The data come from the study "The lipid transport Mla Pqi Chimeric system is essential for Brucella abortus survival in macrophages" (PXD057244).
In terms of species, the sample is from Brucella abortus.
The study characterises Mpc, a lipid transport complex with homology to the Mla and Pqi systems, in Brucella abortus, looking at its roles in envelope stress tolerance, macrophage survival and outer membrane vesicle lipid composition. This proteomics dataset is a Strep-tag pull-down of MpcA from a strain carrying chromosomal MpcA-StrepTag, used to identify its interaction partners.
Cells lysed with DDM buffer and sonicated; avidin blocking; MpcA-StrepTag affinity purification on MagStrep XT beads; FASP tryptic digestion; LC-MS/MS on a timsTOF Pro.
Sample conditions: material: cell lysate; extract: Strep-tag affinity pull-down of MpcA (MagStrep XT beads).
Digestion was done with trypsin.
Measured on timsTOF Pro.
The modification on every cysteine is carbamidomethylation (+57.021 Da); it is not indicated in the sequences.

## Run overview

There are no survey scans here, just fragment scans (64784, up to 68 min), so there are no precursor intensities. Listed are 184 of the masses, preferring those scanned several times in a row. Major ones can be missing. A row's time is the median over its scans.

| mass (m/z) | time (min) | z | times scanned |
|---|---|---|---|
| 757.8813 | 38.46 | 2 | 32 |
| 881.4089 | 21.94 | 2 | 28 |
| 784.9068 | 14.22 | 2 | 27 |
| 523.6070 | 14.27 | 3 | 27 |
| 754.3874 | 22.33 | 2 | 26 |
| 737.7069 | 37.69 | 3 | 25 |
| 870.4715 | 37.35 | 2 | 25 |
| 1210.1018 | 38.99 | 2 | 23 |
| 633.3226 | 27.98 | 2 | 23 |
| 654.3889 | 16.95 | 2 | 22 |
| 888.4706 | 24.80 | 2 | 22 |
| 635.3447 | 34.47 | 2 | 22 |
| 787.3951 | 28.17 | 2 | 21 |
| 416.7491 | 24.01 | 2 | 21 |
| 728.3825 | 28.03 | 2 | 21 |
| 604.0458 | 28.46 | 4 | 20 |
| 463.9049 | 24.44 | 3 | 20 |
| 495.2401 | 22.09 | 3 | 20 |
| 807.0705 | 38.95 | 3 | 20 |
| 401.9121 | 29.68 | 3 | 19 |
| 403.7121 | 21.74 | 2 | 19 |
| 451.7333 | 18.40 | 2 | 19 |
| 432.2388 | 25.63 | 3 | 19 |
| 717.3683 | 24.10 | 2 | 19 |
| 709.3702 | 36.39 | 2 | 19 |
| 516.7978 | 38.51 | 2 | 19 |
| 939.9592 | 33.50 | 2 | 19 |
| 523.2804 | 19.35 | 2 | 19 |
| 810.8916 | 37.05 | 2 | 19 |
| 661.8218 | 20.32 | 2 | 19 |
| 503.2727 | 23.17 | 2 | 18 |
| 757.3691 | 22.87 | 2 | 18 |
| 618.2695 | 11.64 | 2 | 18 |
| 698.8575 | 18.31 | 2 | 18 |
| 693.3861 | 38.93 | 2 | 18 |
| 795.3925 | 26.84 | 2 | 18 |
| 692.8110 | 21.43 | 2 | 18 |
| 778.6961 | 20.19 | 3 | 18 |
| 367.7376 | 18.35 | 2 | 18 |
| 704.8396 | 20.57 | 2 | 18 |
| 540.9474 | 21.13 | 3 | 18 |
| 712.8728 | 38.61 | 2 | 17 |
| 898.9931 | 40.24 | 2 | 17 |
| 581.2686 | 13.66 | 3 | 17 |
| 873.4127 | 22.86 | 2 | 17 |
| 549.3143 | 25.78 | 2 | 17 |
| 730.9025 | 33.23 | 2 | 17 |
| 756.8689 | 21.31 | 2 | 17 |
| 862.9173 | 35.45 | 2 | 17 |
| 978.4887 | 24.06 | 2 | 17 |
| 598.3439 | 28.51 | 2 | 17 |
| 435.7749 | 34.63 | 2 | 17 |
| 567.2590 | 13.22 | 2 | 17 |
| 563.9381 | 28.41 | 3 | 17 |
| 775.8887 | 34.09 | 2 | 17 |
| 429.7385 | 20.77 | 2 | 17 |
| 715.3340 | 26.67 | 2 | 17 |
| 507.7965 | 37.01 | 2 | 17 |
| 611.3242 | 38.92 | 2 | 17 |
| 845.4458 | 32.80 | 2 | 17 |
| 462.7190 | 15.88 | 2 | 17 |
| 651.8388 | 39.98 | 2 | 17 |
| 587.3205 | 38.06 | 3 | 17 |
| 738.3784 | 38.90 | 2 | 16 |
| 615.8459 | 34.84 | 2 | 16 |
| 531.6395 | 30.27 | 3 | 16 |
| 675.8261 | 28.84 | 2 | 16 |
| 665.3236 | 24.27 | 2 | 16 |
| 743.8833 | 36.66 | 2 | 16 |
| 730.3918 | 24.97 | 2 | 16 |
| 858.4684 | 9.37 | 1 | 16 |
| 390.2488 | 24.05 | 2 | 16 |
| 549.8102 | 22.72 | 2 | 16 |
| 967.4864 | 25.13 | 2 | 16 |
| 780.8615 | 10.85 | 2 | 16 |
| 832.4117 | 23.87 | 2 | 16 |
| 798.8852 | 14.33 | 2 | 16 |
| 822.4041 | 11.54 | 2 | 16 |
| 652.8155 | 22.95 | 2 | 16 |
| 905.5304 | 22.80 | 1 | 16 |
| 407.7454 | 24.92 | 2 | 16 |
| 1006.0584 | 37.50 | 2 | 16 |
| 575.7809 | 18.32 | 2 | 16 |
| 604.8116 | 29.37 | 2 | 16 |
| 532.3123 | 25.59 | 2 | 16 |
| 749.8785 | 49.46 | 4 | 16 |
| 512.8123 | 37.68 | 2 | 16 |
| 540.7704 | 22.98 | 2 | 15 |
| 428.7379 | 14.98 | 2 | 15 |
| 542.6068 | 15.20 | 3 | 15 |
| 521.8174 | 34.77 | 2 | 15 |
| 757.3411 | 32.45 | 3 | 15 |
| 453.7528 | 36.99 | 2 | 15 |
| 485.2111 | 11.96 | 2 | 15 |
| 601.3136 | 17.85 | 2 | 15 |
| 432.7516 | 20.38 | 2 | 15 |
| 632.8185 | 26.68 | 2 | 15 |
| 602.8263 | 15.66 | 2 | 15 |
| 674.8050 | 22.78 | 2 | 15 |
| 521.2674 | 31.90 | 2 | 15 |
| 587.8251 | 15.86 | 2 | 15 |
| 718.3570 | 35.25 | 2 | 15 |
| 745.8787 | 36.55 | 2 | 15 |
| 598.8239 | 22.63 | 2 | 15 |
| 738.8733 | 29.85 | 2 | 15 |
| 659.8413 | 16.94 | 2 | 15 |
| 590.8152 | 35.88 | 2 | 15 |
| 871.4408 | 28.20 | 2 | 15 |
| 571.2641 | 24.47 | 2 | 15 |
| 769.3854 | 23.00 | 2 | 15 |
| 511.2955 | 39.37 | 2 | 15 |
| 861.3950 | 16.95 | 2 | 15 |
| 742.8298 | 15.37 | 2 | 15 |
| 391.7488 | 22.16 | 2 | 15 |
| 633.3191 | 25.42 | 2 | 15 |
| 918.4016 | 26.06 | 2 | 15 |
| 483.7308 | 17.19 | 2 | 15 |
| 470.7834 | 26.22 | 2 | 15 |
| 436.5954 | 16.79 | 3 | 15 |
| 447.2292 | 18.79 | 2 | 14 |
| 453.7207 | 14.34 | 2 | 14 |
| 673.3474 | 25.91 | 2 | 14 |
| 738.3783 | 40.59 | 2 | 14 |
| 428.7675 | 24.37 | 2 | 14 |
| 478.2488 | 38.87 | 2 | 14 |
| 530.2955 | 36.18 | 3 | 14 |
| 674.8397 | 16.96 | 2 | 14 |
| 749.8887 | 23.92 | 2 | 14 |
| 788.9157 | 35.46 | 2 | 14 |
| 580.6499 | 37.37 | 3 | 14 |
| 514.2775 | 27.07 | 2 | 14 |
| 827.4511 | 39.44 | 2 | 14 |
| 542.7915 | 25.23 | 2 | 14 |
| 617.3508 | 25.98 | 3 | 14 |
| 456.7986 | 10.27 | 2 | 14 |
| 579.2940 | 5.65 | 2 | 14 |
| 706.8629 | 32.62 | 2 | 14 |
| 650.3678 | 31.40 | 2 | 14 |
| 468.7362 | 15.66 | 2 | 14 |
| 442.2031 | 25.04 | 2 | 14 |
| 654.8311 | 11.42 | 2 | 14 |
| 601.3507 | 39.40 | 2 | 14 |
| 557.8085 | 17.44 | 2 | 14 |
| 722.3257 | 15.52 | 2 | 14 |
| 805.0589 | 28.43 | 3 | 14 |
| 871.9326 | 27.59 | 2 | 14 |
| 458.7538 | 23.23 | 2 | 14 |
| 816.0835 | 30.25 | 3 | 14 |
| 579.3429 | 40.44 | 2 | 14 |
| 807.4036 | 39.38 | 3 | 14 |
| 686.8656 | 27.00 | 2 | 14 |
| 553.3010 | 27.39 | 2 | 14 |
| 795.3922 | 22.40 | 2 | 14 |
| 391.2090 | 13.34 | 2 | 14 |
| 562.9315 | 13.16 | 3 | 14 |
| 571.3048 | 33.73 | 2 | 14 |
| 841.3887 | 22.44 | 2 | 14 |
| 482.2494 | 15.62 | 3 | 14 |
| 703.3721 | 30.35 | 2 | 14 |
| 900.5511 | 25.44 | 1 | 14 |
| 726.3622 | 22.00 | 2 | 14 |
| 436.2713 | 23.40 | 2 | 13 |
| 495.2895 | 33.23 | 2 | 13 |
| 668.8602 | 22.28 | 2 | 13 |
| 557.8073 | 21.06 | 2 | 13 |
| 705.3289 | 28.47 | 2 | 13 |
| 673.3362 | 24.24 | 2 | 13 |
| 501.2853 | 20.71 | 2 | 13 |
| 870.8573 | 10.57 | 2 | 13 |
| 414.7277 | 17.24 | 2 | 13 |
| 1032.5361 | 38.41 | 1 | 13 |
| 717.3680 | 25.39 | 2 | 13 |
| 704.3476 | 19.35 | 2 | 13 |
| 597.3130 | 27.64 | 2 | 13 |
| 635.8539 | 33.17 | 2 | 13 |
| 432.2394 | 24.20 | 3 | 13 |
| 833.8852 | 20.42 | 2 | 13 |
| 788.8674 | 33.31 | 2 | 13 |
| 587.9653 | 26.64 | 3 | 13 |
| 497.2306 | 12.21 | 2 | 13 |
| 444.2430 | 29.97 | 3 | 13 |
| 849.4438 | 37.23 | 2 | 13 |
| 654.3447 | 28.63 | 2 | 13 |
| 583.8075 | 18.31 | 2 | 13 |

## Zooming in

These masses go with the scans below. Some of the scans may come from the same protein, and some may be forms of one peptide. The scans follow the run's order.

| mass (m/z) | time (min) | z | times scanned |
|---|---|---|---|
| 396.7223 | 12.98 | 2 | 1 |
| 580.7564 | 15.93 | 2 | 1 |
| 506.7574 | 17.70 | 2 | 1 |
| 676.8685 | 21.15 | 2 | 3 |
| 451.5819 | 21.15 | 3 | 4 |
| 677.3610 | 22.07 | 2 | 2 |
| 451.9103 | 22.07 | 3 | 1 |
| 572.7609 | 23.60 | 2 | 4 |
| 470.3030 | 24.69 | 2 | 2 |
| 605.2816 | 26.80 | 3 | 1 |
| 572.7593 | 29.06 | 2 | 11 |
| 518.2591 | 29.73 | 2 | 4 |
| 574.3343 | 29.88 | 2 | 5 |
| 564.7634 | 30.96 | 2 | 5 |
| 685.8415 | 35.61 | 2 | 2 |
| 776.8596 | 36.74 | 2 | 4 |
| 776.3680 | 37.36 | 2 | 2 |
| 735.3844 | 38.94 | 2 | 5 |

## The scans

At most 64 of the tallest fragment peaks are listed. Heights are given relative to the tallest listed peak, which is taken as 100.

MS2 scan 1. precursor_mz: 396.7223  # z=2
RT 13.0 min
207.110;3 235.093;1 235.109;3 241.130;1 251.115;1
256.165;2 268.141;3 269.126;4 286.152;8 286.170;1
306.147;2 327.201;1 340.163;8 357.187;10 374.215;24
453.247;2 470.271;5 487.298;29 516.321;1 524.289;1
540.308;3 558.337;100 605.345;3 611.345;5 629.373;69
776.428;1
Fragment annotation: 374.215 y3 +AQR, 487.298 y4 +L, 558.337 y5 +A, 629.373 y6 +A, 235.109 b2 +YA, 306.147 b3 +A, 286.152 y2-NH3, 357.187 y3-NH3, 470.271 y4-NH3, 207.110 a2, 256.165 int AAL, 327.201 int AALA
Assignment: YAALAQR - secure, 99%
Protein: Phospho-2-dehydro-3-deoxyheptonate aldolase (dhs, Q57DB6)

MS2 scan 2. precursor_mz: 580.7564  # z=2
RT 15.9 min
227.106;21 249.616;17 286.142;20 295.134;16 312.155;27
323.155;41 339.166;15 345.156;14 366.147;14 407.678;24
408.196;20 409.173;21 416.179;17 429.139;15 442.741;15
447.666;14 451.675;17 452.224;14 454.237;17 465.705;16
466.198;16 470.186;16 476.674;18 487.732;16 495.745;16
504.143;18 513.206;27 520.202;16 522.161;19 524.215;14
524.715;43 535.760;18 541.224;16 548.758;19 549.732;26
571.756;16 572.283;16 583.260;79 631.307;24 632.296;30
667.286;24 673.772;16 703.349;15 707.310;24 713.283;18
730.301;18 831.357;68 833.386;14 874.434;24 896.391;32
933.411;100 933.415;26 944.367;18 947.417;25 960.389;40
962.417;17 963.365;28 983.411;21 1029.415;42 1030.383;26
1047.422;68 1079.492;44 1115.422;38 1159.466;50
Fragment annotation: 583.260 y4, 730.301 y5 +M[+15.9949], 831.357 y6 +T, 416.179 y6++, 960.389 y7 +E, 1047.422 y8 +S, 524.215 y8++, 896.391 y7-CH4SO, 1029.415 y8-H2O, 312.155 b3-H2O, 548.758 prec-CH4SO++, 571.756 prec-H2O++
Assignment: ISETM[+15.9949]NFM[+15.9949]R - secure, 99%
Protein: Phospho-2-dehydro-3-deoxyheptonate aldolase (dhs, Q57DB6)

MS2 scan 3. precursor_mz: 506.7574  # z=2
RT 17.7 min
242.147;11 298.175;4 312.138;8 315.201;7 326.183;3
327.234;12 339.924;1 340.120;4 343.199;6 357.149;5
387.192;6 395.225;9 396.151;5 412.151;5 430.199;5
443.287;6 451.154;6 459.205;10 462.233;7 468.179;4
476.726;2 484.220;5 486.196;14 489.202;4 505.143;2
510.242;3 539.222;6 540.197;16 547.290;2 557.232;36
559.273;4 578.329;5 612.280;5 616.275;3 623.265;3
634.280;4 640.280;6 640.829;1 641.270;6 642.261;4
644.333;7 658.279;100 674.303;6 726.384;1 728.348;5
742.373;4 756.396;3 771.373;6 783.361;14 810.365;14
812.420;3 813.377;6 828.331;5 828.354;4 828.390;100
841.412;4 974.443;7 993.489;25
Fragment annotation: 357.149 y3 +SNH, 486.196 y4 +E, 557.232 y5 +A, 658.279 y6 +T, 771.373 y7 +I, 828.390 y8 +G, 242.147 b3 +AIG, 340.120 y3-NH3, 468.179 y4-H2O, 539.222 y5-H2O, 540.197 y5-NH3, 640.280 y6-H2O, 810.365 y8-H2O, 462.233 y9-H2O++, 343.199 int GITA
Assignment: AIGITAESNH - secure, 99%
Protein: Phospho-2-dehydro-3-deoxyheptonate aldolase (dhs, Q57DB6)

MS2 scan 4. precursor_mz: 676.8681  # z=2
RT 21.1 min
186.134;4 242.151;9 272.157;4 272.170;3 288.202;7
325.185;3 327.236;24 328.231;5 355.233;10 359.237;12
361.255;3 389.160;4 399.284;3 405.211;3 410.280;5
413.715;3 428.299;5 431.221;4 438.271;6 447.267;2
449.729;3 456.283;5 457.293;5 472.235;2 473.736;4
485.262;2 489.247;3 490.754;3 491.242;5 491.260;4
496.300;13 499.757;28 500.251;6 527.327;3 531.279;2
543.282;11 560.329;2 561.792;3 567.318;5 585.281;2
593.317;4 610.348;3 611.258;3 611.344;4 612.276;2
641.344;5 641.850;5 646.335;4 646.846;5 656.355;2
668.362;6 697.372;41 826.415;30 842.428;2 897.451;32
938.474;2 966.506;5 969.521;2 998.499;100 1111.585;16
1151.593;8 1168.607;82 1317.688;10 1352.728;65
Compared with scan 3, the neutral mass is about 340.22 Da heavier. The peaks in common include scan 3's b3. Shifted by that mass: that scan's y3 to 697.372 (y6 here), y4 to 826.415 (y7 here), y5 to 897.451 (y8 here), y6 to 998.499 (y9 here), y7 to 1111.585 (y10 here).
Fragment annotation: 288.202 y2 +LR, 359.237 y3 +A, 496.300 y4 +H, 610.348 y5 +N, 697.372 y6 +S, 826.415 y7 +E, 413.715 y7++, 897.451 y8 +A, 998.499 y9 +T, 499.757 y9++, 1111.585 y10 +I, 1168.607 y11 +G, 641.344 y12++ +I, 242.151 b3 +AIG, 355.233 b4 +I, 456.283 b5 +T, 527.327 b6 +A, 656.355 b7 +E, 593.317 y5-NH3, 490.754 y9-H2O++, 491.242 y9-NH3++, 1151.593 y11-NH3, 438.271 b5-H2O, 489.247 b10-NH3++, 327.236 a4, 668.362 prec-NH3++, 1352.728 prec, 641.850 y12++ iso1
Assignment: AIGITAESNHALR - secure, 99%
Protein: Phospho-2-dehydro-3-deoxyheptonate aldolase (dhs, Q57DB6)

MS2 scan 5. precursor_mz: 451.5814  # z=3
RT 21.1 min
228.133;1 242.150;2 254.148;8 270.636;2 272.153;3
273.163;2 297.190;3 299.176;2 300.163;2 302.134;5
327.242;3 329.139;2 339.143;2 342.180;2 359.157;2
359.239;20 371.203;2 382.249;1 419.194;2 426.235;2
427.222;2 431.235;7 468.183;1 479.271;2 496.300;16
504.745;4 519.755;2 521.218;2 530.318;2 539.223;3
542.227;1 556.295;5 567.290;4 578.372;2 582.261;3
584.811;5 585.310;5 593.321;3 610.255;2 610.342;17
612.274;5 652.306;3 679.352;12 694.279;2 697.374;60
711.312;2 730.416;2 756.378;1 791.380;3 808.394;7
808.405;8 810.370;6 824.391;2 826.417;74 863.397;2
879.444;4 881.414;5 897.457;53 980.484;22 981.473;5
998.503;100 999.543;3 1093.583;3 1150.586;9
Same neutral mass as scan 4, in a different charge state and at about the same time. Shared peaks include that scan's b3, y3, y4, y5, y6, y7, y8 and y9.
Fragment annotation: 359.239 y3 +ALR, 496.300 y4 +H, 610.342 y5 +N, 697.374 y6 +S, 826.417 y7 +E, 897.457 y8 +A, 998.503 y9 +T, 556.295 y10++ +I, 371.203 y10+++, 584.811 y11++ +G, 242.150 b3 +AIG, 479.271 y4-NH3, 593.321 y5-NH3, 808.405 y7-H2O, 879.444 y8-H2O, 980.484 y9-H2O, 981.473 y9-NH3, 1093.583 y10-H2O, 1150.586 y11-H2O, 302.134 int TAE, 339.143 int SNH, 468.183 int ESNH, 585.310 y11++ iso1
Assignment: AIGITAESNHALR - secure, 99%
Protein: Phospho-2-dehydro-3-deoxyheptonate aldolase (dhs, Q57DB6)

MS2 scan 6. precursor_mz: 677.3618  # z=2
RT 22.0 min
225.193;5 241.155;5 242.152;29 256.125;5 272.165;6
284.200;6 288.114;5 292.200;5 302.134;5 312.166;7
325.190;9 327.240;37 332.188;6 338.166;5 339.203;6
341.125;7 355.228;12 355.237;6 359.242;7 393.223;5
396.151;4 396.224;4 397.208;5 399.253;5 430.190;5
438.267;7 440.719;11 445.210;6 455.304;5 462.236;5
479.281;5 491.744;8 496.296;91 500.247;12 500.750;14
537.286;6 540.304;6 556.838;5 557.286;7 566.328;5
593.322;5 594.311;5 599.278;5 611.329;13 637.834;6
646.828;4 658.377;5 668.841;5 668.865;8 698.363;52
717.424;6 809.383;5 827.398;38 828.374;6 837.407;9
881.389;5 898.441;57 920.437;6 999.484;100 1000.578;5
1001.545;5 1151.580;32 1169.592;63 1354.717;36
Compared with scan 5, this peptide measures about 0.99 Da heavier. The peaks in common include that scan's b3, y3 and y4. Moved by the same mass: that scan's y5 to 611.329, y6 to 698.363, y7 to 827.398, y8 to 898.441, y9 to 999.484.
Fragment annotation: 359.242 y3 +ALR, 496.296 y4 +H, 611.329 y5 +N[+0.9840], 698.363 y6 +S, 827.398 y7 +E, 898.441 y8 +A, 999.484 y9 +T, 500.247 y9++, 1169.592 y11 +GI, 242.152 b3 +AIG, 355.237 b4 +I, 479.281 y4-NH3, 594.311 y5-NH3, 809.383 y7-H2O, 440.719 y8-H2O++, 1151.580 y11-H2O, 438.267 b5-H2O, 327.240 a4, 668.841 prec-NH3++, 284.200 int IGI, 302.134 int TAE, 500.750 y9++ iso1
Assignment: AIGITAESN[+0.9840]HALR - secure, 99%
Protein: Phospho-2-dehydro-3-deoxyheptonate aldolase (dhs, Q57DB6)

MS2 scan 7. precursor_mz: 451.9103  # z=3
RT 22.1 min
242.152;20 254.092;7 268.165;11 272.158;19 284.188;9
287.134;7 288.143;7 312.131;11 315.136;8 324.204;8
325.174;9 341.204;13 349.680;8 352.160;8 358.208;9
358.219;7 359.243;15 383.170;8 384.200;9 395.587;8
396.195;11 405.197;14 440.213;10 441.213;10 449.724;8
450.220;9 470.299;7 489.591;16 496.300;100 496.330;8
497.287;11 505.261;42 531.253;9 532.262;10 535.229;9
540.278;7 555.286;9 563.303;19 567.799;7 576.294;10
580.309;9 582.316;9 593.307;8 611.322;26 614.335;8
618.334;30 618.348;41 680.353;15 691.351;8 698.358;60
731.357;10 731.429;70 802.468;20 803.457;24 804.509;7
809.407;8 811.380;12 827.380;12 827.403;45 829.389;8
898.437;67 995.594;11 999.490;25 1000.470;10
Same neutral mass as scan 6, at another charge and at about the same time. Recurring here: scan 6's b3, y3, y4, y5, y6, y7, y8 and y9.
Fragment annotation: 359.243 y3 +ALR, 496.300 y4 +H, 611.322 y5 +N[+0.9840], 698.358 y6 +S, 349.680 y6++, 827.403 y7 +E, 898.437 y8 +A, 449.724 y8++, 999.490 y9 +T, 242.152 b3 +AIG, 680.353 y6-H2O, 405.197 y7-H2O++, 441.213 y8-NH3++, 576.294 y11-H2O++
Assignment: AIGITAESN[+0.9840]HALR - secure, 99%
Protein: Phospho-2-dehydro-3-deoxyheptonate aldolase (dhs, Q57DB6)

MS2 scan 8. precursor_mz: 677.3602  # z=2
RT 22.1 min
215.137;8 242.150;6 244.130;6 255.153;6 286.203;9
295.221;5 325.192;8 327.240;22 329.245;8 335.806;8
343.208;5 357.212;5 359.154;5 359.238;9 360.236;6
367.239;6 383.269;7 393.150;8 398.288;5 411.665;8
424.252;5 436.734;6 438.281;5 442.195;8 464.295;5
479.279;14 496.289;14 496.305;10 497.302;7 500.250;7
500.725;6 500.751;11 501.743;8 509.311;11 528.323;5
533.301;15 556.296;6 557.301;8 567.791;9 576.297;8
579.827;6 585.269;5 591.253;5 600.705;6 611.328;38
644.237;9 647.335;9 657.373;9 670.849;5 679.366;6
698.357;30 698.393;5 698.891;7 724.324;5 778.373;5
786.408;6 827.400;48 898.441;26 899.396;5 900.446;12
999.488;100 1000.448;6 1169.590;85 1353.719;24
The same precursor as scan 6 and at about the same time. The peaks in common include scan 6's y4, y5, y6, y7, y8, y9, y9++ and y11.
Fragment annotation: 359.238 y3 +ALR, 496.305 y4 +H, 611.328 y5 +N[+0.9840], 698.357 y6 +S, 827.400 y7 +E, 898.441 y8 +A, 999.488 y9 +T, 500.250 y9++, 1169.590 y11 +GI, 242.150 b3 +AIG, 479.279 y4-NH3, 576.297 y11-H2O++, 509.311 b6-H2O, 1353.719 prec, 215.137 int IT
Assignment: AIGITAESN[+0.9840]HALR - secure, 98%
Protein: Phospho-2-dehydro-3-deoxyheptonate aldolase (dhs, Q57DB6)

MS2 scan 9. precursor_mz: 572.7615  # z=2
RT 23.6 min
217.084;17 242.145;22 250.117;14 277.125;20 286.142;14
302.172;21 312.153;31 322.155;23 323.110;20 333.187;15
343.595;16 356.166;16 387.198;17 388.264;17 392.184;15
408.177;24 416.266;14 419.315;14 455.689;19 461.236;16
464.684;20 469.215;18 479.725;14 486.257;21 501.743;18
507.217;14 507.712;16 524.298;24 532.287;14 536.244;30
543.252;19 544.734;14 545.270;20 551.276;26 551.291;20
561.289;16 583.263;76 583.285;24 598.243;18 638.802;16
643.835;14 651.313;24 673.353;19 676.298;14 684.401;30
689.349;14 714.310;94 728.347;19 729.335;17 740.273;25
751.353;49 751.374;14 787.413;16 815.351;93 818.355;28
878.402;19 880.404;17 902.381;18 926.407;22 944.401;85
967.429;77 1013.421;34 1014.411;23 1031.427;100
Against scan 2, this peptide measures about 15.99 Da lighter. Shared peaks include that scan's y4. Moved by the same mass, divided by the ion's charge: that scan's y5 to 714.310, y6 to 815.351, y6++ to 408.177, y7 to 944.401, y8 to 1031.427.
Fragment annotation: 322.155 y2 +M[+15.9949]R, 469.215 y3 +F, 583.263 y4 +N, 714.310 y5 +M, 815.351 y6 +T, 408.177 y6++, 944.401 y7 +E, 1031.427 y8 +S, 676.298 b6, 751.353 y6-CH4SO, 967.429 y8-CH4SO, 1013.421 y8-H2O, 1014.411 y8-NH3, 507.217 y8-H2O++, 507.712 y8-NH3++, 312.153 b3-H2O, 302.172 a3
Assignment: ISETMNFM[+15.9949]R - secure, 99%
Protein: Phospho-2-dehydro-3-deoxyheptonate aldolase (dhs, Q57DB6)

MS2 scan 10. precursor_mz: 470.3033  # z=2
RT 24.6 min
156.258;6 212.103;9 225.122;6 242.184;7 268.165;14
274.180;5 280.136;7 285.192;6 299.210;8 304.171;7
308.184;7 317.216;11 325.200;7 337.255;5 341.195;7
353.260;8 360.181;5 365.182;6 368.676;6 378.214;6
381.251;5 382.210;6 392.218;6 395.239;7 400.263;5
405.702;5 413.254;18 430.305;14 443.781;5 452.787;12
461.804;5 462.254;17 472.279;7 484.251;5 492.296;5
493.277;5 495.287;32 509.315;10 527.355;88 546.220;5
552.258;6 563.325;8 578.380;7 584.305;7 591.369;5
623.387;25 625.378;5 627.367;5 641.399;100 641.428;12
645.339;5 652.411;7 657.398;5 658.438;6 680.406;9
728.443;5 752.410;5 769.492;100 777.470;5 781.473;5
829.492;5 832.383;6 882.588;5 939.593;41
Fragment annotation: 317.216 y3 +GLK, 430.305 y4 +L, 527.355 y5 +P, 641.399 y6 +N, 769.492 y7 +K, 882.588 y8 +I, 299.210 b3 +GIK, 413.254 b4 +N, 623.387 b6 +PL, 680.406 b7 +G, 242.184 y2-H2O, 395.239 b4-H2O, 492.296 b5-H2O, 493.277 b5-NH3, 652.411 a7, 939.593 prec, 212.103 int NP, 268.165 int PLG, 381.251 int PLGL, 382.210 int NPLG
Assignment: GIKNPLGLK - secure, 99%
Protein: Phospho-2-dehydro-3-deoxyheptonate aldolase (dhs, Q57DB6)

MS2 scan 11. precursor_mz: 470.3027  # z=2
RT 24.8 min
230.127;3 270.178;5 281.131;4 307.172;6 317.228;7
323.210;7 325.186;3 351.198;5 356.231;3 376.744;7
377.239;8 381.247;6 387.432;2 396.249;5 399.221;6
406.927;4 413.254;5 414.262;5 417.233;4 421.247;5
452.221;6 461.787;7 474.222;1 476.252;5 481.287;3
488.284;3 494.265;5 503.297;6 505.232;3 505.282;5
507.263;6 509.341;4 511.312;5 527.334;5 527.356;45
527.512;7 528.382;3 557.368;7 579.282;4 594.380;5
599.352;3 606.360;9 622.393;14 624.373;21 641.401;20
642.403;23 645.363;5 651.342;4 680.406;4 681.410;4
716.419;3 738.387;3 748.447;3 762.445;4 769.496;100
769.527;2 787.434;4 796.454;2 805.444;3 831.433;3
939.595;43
Same precursor as scan 10 and at about the same time. Shared peaks include that scan's b4, b7, y5, y6 and y7.
Fragment annotation: 527.356 y5, 641.401 y6 +N, 769.496 y7 +K, 413.254 b4, 680.406 b7 +PLG, 624.373 y6-NH3, 376.744 y7-NH3++, 606.360 b6-NH3, 461.787 prec-NH3++, 325.186 int NPL, 356.231 int IKN
Assignment: GIKNPLGLK - secure, 98%
Protein: Phospho-2-dehydro-3-deoxyheptonate aldolase (dhs, Q57DB6)

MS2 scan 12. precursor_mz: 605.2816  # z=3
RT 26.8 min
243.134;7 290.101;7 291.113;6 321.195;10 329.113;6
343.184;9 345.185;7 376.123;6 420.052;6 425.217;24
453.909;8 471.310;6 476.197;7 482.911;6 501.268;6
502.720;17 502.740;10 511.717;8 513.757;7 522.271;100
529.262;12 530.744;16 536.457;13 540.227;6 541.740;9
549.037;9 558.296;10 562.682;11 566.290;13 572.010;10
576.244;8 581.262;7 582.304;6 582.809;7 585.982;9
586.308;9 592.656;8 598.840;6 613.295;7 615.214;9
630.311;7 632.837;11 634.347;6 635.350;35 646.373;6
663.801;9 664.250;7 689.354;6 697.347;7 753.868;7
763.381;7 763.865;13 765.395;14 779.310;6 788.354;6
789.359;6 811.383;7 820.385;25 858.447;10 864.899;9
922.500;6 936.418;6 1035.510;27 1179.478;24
Fragment annotation: 425.217 y3 +SYR, 522.271 y4 +P, 635.350 y5 +L, 1035.510 y9, 582.304 y10++ +K, 632.837 y11++ +T, 697.347 y12++ +E, 820.385 y14++ +DM, 290.101 b3 +SSD, 779.310 b7, 476.197 b9++ +DG, 1179.478 b11 +VE, 753.868 y13-H2O++, 811.383 y14-H2O++, 243.134 int EL, 582.809 y10++ iso1
Assignment: SSDMETKDGVELPSYR - secure, 99%
Protein: Phospho-2-dehydro-3-deoxyheptonate aldolase (dhs, Q57DB6)

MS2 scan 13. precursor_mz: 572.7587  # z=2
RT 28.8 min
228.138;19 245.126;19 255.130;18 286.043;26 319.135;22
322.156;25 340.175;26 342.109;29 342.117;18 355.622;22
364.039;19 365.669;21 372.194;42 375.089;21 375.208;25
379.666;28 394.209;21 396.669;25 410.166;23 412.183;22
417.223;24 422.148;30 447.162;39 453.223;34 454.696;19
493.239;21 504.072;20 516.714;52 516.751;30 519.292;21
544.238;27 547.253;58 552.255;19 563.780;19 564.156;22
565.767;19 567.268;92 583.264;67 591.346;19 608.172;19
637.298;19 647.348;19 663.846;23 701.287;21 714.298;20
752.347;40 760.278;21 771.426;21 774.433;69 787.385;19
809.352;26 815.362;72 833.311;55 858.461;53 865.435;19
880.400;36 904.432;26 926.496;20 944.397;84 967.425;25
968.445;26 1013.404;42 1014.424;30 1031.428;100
Same precursor as scan 9, but 5 min later. A modification may sit on another residue here, which would move the fragments between the two sites. Shared peaks include that scan's y5, y6, y7 and y8.
Fragment annotation: 453.223 y3 +FMR, 567.268 y4 +N, 714.298 y5 +M[+15.9949], 815.362 y6 +T, 944.397 y7 +E, 1031.428 y8 +S, 880.400 y7-CH4SO, 967.425 y8-CH4SO, 1013.404 y8-H2O
Assignment: ISETM[+15.9949]NFMR - uncertain, 55% or ISETMNFM[+15.9949]R - uncertain, 45%
Protein: Phospho-2-dehydro-3-deoxyheptonate aldolase (dhs, Q57DB6)

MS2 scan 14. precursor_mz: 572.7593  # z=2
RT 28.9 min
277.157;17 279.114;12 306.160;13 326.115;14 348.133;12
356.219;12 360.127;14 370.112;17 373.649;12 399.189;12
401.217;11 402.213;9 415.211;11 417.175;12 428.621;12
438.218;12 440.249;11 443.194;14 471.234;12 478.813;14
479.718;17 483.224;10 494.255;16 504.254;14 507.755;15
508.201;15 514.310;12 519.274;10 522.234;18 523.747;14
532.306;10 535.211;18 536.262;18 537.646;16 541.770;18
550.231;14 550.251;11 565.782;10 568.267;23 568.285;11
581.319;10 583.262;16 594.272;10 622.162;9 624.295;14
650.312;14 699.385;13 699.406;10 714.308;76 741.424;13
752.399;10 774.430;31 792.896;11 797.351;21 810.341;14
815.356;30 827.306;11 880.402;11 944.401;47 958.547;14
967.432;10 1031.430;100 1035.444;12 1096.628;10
The same precursor as scan 9, but 5 min later. A modification may sit on another residue here, which would move the fragments between the two sites. Shared peaks include that scan's y5, y6, y7 and y8.
Fragment annotation: 306.160 y2 +MR, 714.308 y5 +M[+15.9949]NF, 815.356 y6 +T, 944.401 y7 +E, 1031.430 y8 +S, 550.251 y4-NH3, 650.312 y5-CH4SO, 797.351 y6-H2O, 880.402 y7-CH4SO, 967.432 y8-CH4SO
Assignment: ISETM[+15.9949]NFMR - uncertain, 50% or ISETMNFM[+15.9949]R - uncertain, 45%
Protein: Phospho-2-dehydro-3-deoxyheptonate aldolase (dhs, Q57DB6)

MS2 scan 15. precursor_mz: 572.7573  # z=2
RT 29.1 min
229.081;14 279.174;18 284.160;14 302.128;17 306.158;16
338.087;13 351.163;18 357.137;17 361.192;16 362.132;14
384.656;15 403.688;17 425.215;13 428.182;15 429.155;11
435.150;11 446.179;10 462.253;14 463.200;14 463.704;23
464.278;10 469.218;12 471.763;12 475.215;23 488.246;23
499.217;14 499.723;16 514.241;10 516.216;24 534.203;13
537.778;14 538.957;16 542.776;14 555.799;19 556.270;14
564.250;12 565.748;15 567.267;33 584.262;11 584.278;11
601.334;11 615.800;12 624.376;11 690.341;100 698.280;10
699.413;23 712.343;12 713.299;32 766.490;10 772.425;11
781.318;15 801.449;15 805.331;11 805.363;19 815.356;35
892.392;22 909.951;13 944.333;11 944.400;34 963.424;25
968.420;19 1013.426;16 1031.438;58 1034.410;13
Same precursor as scan 9, but 5 min later. A modification may sit on another residue here, which would move the fragments between the two sites. The peaks in common include that scan's y6, y7 and y8.
Fragment annotation: 306.158 y2 +MR, 567.267 y4 +NF, 815.356 y6 +TM[+15.9949], 944.400 y7 +E, 1031.438 y8 +S, 516.216 y8++, 463.704 y7-H2O++, 1013.426 y8-H2O, 564.250 prec-NH3++
Assignment: ISETM[+15.9949]NFMR - favoured, 80% or ISETMNFM[+15.9949]R - outside chance, 15%
Protein: Phospho-2-dehydro-3-deoxyheptonate aldolase (dhs, Q57DB6)

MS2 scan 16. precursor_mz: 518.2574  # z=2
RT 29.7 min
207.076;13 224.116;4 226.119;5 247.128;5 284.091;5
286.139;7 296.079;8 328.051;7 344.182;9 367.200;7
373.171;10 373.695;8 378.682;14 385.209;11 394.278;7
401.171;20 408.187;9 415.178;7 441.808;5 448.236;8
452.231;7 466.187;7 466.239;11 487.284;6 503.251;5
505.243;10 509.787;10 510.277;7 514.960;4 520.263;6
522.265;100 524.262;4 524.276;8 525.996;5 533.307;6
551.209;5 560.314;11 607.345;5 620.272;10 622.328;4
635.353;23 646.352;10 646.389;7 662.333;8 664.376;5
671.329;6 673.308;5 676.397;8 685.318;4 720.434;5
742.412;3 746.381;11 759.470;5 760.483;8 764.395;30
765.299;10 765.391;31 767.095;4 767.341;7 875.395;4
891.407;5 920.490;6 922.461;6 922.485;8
Fragment annotation: 522.265 y4, 635.353 y5 +L, 764.395 y6 +E, 920.490 y8 +GV, 401.171 b4, 408.187 y3-NH3, 505.243 y4-NH3, 746.381 y6-H2O, 373.695 y6-H2O++, 452.231 y8-NH3++, 373.171 a4, 286.139 int GVE
Assignment: DGVELPSYR - secure, 99%
Protein: Phospho-2-dehydro-3-deoxyheptonate aldolase (dhs, Q57DB6)

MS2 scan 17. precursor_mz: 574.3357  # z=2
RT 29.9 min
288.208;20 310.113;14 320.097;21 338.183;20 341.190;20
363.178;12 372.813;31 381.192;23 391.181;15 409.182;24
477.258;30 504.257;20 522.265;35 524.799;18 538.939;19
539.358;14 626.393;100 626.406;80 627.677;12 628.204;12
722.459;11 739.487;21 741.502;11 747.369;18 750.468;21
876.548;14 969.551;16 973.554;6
Fragment annotation: 288.208 y2 +IR, 626.393 y5 +PQL, 739.487 y6 +L, 876.548 y7 +H, 524.799 y9++ +GD, 409.182 b4, 522.265 b5 +L, 747.369 b7 +PQ, 973.554 b9 +LI, 722.459 y6-NH3, 504.257 b5-H2O, 310.113 int GDH
Assignment: VGDHLPQLIR - secure, 99%
Protein: Phospho-2-dehydro-3-deoxyheptonate aldolase (dhs, Q57DB6)

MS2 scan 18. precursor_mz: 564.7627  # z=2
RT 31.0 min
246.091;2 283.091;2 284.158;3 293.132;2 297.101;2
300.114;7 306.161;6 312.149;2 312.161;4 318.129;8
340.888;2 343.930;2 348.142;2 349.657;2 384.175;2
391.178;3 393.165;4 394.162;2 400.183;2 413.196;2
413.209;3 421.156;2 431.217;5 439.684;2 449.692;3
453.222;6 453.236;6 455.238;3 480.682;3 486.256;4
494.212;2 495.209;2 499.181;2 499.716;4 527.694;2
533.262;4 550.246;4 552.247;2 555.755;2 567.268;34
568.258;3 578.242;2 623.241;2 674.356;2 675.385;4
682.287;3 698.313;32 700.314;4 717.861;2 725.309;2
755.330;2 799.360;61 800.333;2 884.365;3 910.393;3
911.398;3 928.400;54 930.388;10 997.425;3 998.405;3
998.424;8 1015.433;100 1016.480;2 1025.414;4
Relative to scan 9, this peptide measures about 16.00 Da lighter. Moved by the same mass: that scan's y2 to 306.161, y3 to 453.222, y4 to 567.268, y5 to 698.313, y6 to 799.360.
Fragment annotation: 306.161 y2 +MR, 453.222 y3 +F, 567.268 y4 +N, 698.313 y5 +M, 349.657 y5++, 799.360 y6 +T, 400.183 y6++, 928.400 y7 +E, 1015.433 y8 +S, 431.217 b4, 550.246 y4-NH3, 391.178 y6-H2O++, 910.393 y7-H2O, 997.425 y8-H2O, 998.405 y8-NH3, 499.716 y8-NH3++, 312.161 b3-H2O, 413.209 b4-H2O, 555.755 prec-H2O++, 246.091 int MN, 318.129 int SET, 911.398 y7-H2O iso1
Assignment: ISETMNFMR - secure, 99%
Protein: Phospho-2-dehydro-3-deoxyheptonate aldolase (dhs, Q57DB6)

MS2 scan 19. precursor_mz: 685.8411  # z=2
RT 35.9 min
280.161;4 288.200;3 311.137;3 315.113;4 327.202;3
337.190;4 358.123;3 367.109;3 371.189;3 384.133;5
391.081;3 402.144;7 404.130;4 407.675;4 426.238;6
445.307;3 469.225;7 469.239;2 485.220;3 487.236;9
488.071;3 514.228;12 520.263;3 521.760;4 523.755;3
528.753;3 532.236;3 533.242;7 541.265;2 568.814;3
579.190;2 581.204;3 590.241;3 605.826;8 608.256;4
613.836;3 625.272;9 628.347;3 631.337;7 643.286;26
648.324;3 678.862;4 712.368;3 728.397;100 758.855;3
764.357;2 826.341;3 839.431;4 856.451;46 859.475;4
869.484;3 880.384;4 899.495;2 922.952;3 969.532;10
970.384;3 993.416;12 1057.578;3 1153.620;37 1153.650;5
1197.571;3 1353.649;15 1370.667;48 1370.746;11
Fragment annotation: 288.200 y2 +IR, 631.337 y5 +DDL, 728.397 y6 +P, 856.451 y7 +Q, 969.532 y8 +L, 1153.620 y10 +PS, 605.826 y11++ +G, 315.113 b3 +CGP, 402.144 b4 +S, 643.286 b6 +LQ, 970.384 b9 +PDD, 839.431 y7-NH3, 384.133 b4-H2O, 625.272 b6-H2O, 1370.667 prec, 426.238 int PSLQ
Assignment: CGPSLQPDDLIR - secure, 99%
Protein: Phospho-2-dehydro-3-deoxyheptonate aldolase (dhs, Q57DB6)

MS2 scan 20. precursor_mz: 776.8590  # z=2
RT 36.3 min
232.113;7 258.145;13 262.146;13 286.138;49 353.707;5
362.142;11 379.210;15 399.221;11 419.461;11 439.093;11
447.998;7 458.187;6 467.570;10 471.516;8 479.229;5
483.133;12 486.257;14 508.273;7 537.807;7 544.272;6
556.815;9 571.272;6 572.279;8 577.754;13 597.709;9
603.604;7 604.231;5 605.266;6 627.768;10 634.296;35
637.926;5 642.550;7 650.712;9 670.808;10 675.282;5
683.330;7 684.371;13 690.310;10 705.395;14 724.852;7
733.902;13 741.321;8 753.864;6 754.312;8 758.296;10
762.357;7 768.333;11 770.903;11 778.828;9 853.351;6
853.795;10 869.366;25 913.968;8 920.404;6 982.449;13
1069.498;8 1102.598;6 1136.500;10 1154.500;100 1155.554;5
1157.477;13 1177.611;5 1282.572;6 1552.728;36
Fragment annotation: 262.146 y2 +SR, 869.366 y7, 982.449 y8 +I, 1154.500 y10 +N[+0.9840]G, 577.754 y10++, 634.296 y11++ +I, 286.138 b3 +GDI, 399.221 b4 +I, 571.272 b6 +N[+0.9840]G, 1136.500 y10-H2O, 258.145 a3
Assignment: GDIIN[+0.9840]GIEFDESSR - uncertain, 40%
Protein: Phospho-2-dehydro-3-deoxyheptonate aldolase (dhs, Q57DB6), if the peptide is right

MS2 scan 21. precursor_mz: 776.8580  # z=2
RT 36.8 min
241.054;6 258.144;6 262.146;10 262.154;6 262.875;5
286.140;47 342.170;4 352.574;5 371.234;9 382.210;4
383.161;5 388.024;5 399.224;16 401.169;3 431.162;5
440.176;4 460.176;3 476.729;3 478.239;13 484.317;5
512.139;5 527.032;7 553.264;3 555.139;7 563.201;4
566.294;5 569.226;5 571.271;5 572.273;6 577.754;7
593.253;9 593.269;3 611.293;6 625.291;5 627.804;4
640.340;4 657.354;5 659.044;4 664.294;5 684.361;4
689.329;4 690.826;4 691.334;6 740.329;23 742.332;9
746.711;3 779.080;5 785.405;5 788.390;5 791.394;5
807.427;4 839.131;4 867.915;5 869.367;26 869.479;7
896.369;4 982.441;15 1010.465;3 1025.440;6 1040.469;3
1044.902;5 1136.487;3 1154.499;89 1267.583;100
Fragment annotation: 262.154 y2 +SR, 593.253 y5 +DES, 740.329 y6 +F, 869.367 y7 +E, 982.441 y8 +I, 1154.499 y10 +N[+0.9840]G, 577.754 y10++, 1267.583 y11 +I, 690.826 y12++ +I, 286.140 b3 +GDI, 399.224 b4 +I, 571.271 b6 +N[+0.9840]G, 684.361 b7 +I, 1136.487 y10-H2O, 625.291 y11-H2O++, 553.264 b6-H2O, 258.144 a3, 691.334 y12++ iso1
Assignment: GDIIN[+0.9840]GIEFDESSR - probable, 95%
Protein: Phospho-2-dehydro-3-deoxyheptonate aldolase (dhs, Q57DB6)

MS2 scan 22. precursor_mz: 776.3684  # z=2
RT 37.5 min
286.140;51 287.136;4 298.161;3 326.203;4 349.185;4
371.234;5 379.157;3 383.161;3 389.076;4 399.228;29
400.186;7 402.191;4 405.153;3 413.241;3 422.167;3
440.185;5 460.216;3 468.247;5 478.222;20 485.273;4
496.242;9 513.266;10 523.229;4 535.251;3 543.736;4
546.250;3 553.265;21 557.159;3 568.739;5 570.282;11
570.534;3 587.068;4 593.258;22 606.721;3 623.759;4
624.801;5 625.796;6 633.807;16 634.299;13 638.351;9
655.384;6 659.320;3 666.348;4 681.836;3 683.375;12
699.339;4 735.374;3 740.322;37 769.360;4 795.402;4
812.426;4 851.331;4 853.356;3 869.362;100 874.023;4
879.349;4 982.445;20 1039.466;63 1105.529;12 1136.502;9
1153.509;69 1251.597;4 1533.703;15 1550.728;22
Relative to scan 21, the neutral mass is about 0.98 Da lighter. Recurring here: that scan's b3, b4, y5, y6, y7 and y8. Moved by the same mass: scan 21's b6 to 570.282, b7 to 683.375, y10 to 1153.509.
Fragment annotation: 349.185 y3 +SSR, 478.222 y4 +E, 593.258 y5 +D, 740.322 y6 +F, 869.362 y7 +E, 982.445 y8 +I, 1039.466 y9 +G, 1153.509 y10 +N, 633.807 y11++ +I, 286.140 b3 +GDI, 399.228 b4 +I, 513.266 b5 +N, 570.282 b6 +G, 683.375 b7 +I, 812.426 b8 +E, 460.216 y4-H2O, 1136.502 y10-NH3, 568.739 y10-NH3++, 624.801 y11-H2O++, 681.836 y12-NH3++, 496.242 b5-NH3, 553.265 b6-NH3, 666.348 b7-NH3, 795.402 b8-NH3, 485.273 a5
Assignment: GDIINGIEFDESSR - secure, 99%
Protein: Phospho-2-dehydro-3-deoxyheptonate aldolase (dhs, Q57DB6)

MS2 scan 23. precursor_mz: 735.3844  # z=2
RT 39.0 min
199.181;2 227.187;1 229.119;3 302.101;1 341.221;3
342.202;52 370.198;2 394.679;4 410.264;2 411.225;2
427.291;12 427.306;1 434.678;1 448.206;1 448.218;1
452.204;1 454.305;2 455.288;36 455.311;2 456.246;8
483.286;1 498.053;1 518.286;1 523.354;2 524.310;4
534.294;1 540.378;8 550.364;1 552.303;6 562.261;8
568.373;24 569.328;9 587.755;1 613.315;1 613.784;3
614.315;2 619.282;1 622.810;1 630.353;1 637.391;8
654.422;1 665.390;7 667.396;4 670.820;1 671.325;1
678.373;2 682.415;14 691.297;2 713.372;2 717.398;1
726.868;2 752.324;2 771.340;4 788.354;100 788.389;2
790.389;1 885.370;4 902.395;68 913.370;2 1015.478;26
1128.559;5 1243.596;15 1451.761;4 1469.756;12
Fragment annotation: 448.218 y4, 562.261 y5 +N, 691.297 y6 +E, 788.354 y7 +P, 394.679 y7++, 902.395 y8 +N, 1015.478 y9 +L, 1128.559 y10 +L, 1243.596 y11 +D, 342.202 b3 +LID, 455.288 b4 +L, 568.373 b5 +L, 682.415 b6 +N, 771.340 y7-NH3, 885.370 y8-NH3, 613.784 y11-NH3++, 550.364 b5-H2O, 665.390 b6-NH3, 199.181 a2, 427.291 a4, 540.378 a5, 654.422 a6, 726.868 prec-NH3++, 1469.756 prec, 229.119 int ID, 341.221 int LLN, 456.246 int DLLN
Assignment: LIDLLNPENESGR - secure, 99%
Protein: Phospho-2-dehydro-3-deoxyheptonate aldolase (dhs, Q57DB6)

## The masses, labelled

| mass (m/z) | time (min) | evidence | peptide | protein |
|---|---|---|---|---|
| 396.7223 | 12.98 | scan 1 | YAALAQR | dhs |
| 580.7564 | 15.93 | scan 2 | ISETM[+15.9949]NFM[+15.9949]R | dhs |
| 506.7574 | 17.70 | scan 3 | AIGITAESNH | dhs |
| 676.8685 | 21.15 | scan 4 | AIGITAESNHALR | dhs |
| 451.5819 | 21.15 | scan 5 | AIGITAESNHALR | dhs |
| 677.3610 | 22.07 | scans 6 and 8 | AIGITAESN[+0.9840]HALR | dhs |
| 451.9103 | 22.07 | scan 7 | AIGITAESN[+0.9840]HALR | dhs |
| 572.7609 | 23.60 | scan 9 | ISETMNFM[+15.9949]R | dhs |
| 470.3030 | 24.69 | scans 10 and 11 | GIKNPLGLK | dhs |
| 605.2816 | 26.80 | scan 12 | SSDMETKDGVELPSYR | dhs |
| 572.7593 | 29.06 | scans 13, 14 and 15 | ISETM[+15.9949]NFMR (site uncertain) | dhs |
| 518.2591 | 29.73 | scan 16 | DGVELPSYR | dhs |
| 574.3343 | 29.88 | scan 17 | VGDHLPQLIR | dhs |
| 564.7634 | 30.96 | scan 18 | ISETMNFMR | dhs |
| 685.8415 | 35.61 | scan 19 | CGPSLQPDDLIR | dhs |
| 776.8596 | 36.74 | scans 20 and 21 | GDIIN[+0.9840]GIEFDESSR | dhs |
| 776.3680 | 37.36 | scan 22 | GDIINGIEFDESSR | dhs |
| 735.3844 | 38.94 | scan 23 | LIDLLNPENESGR | dhs |

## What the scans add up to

- Scans 1, 2, 3, 4, 5, 6, 7, 8, 9, 10, 11, 12, 13, 14, 15, 16, 17, 18, 19, 21, 22 and 23: 11 peptides of Phospho-2-dehydro-3-deoxyheptonate aldolase (dhs, Q57DB6). These scans cover residues 118-147, 199-227, 283-316 and 328-337 of its 459 residues. Scan 20 may belong here too.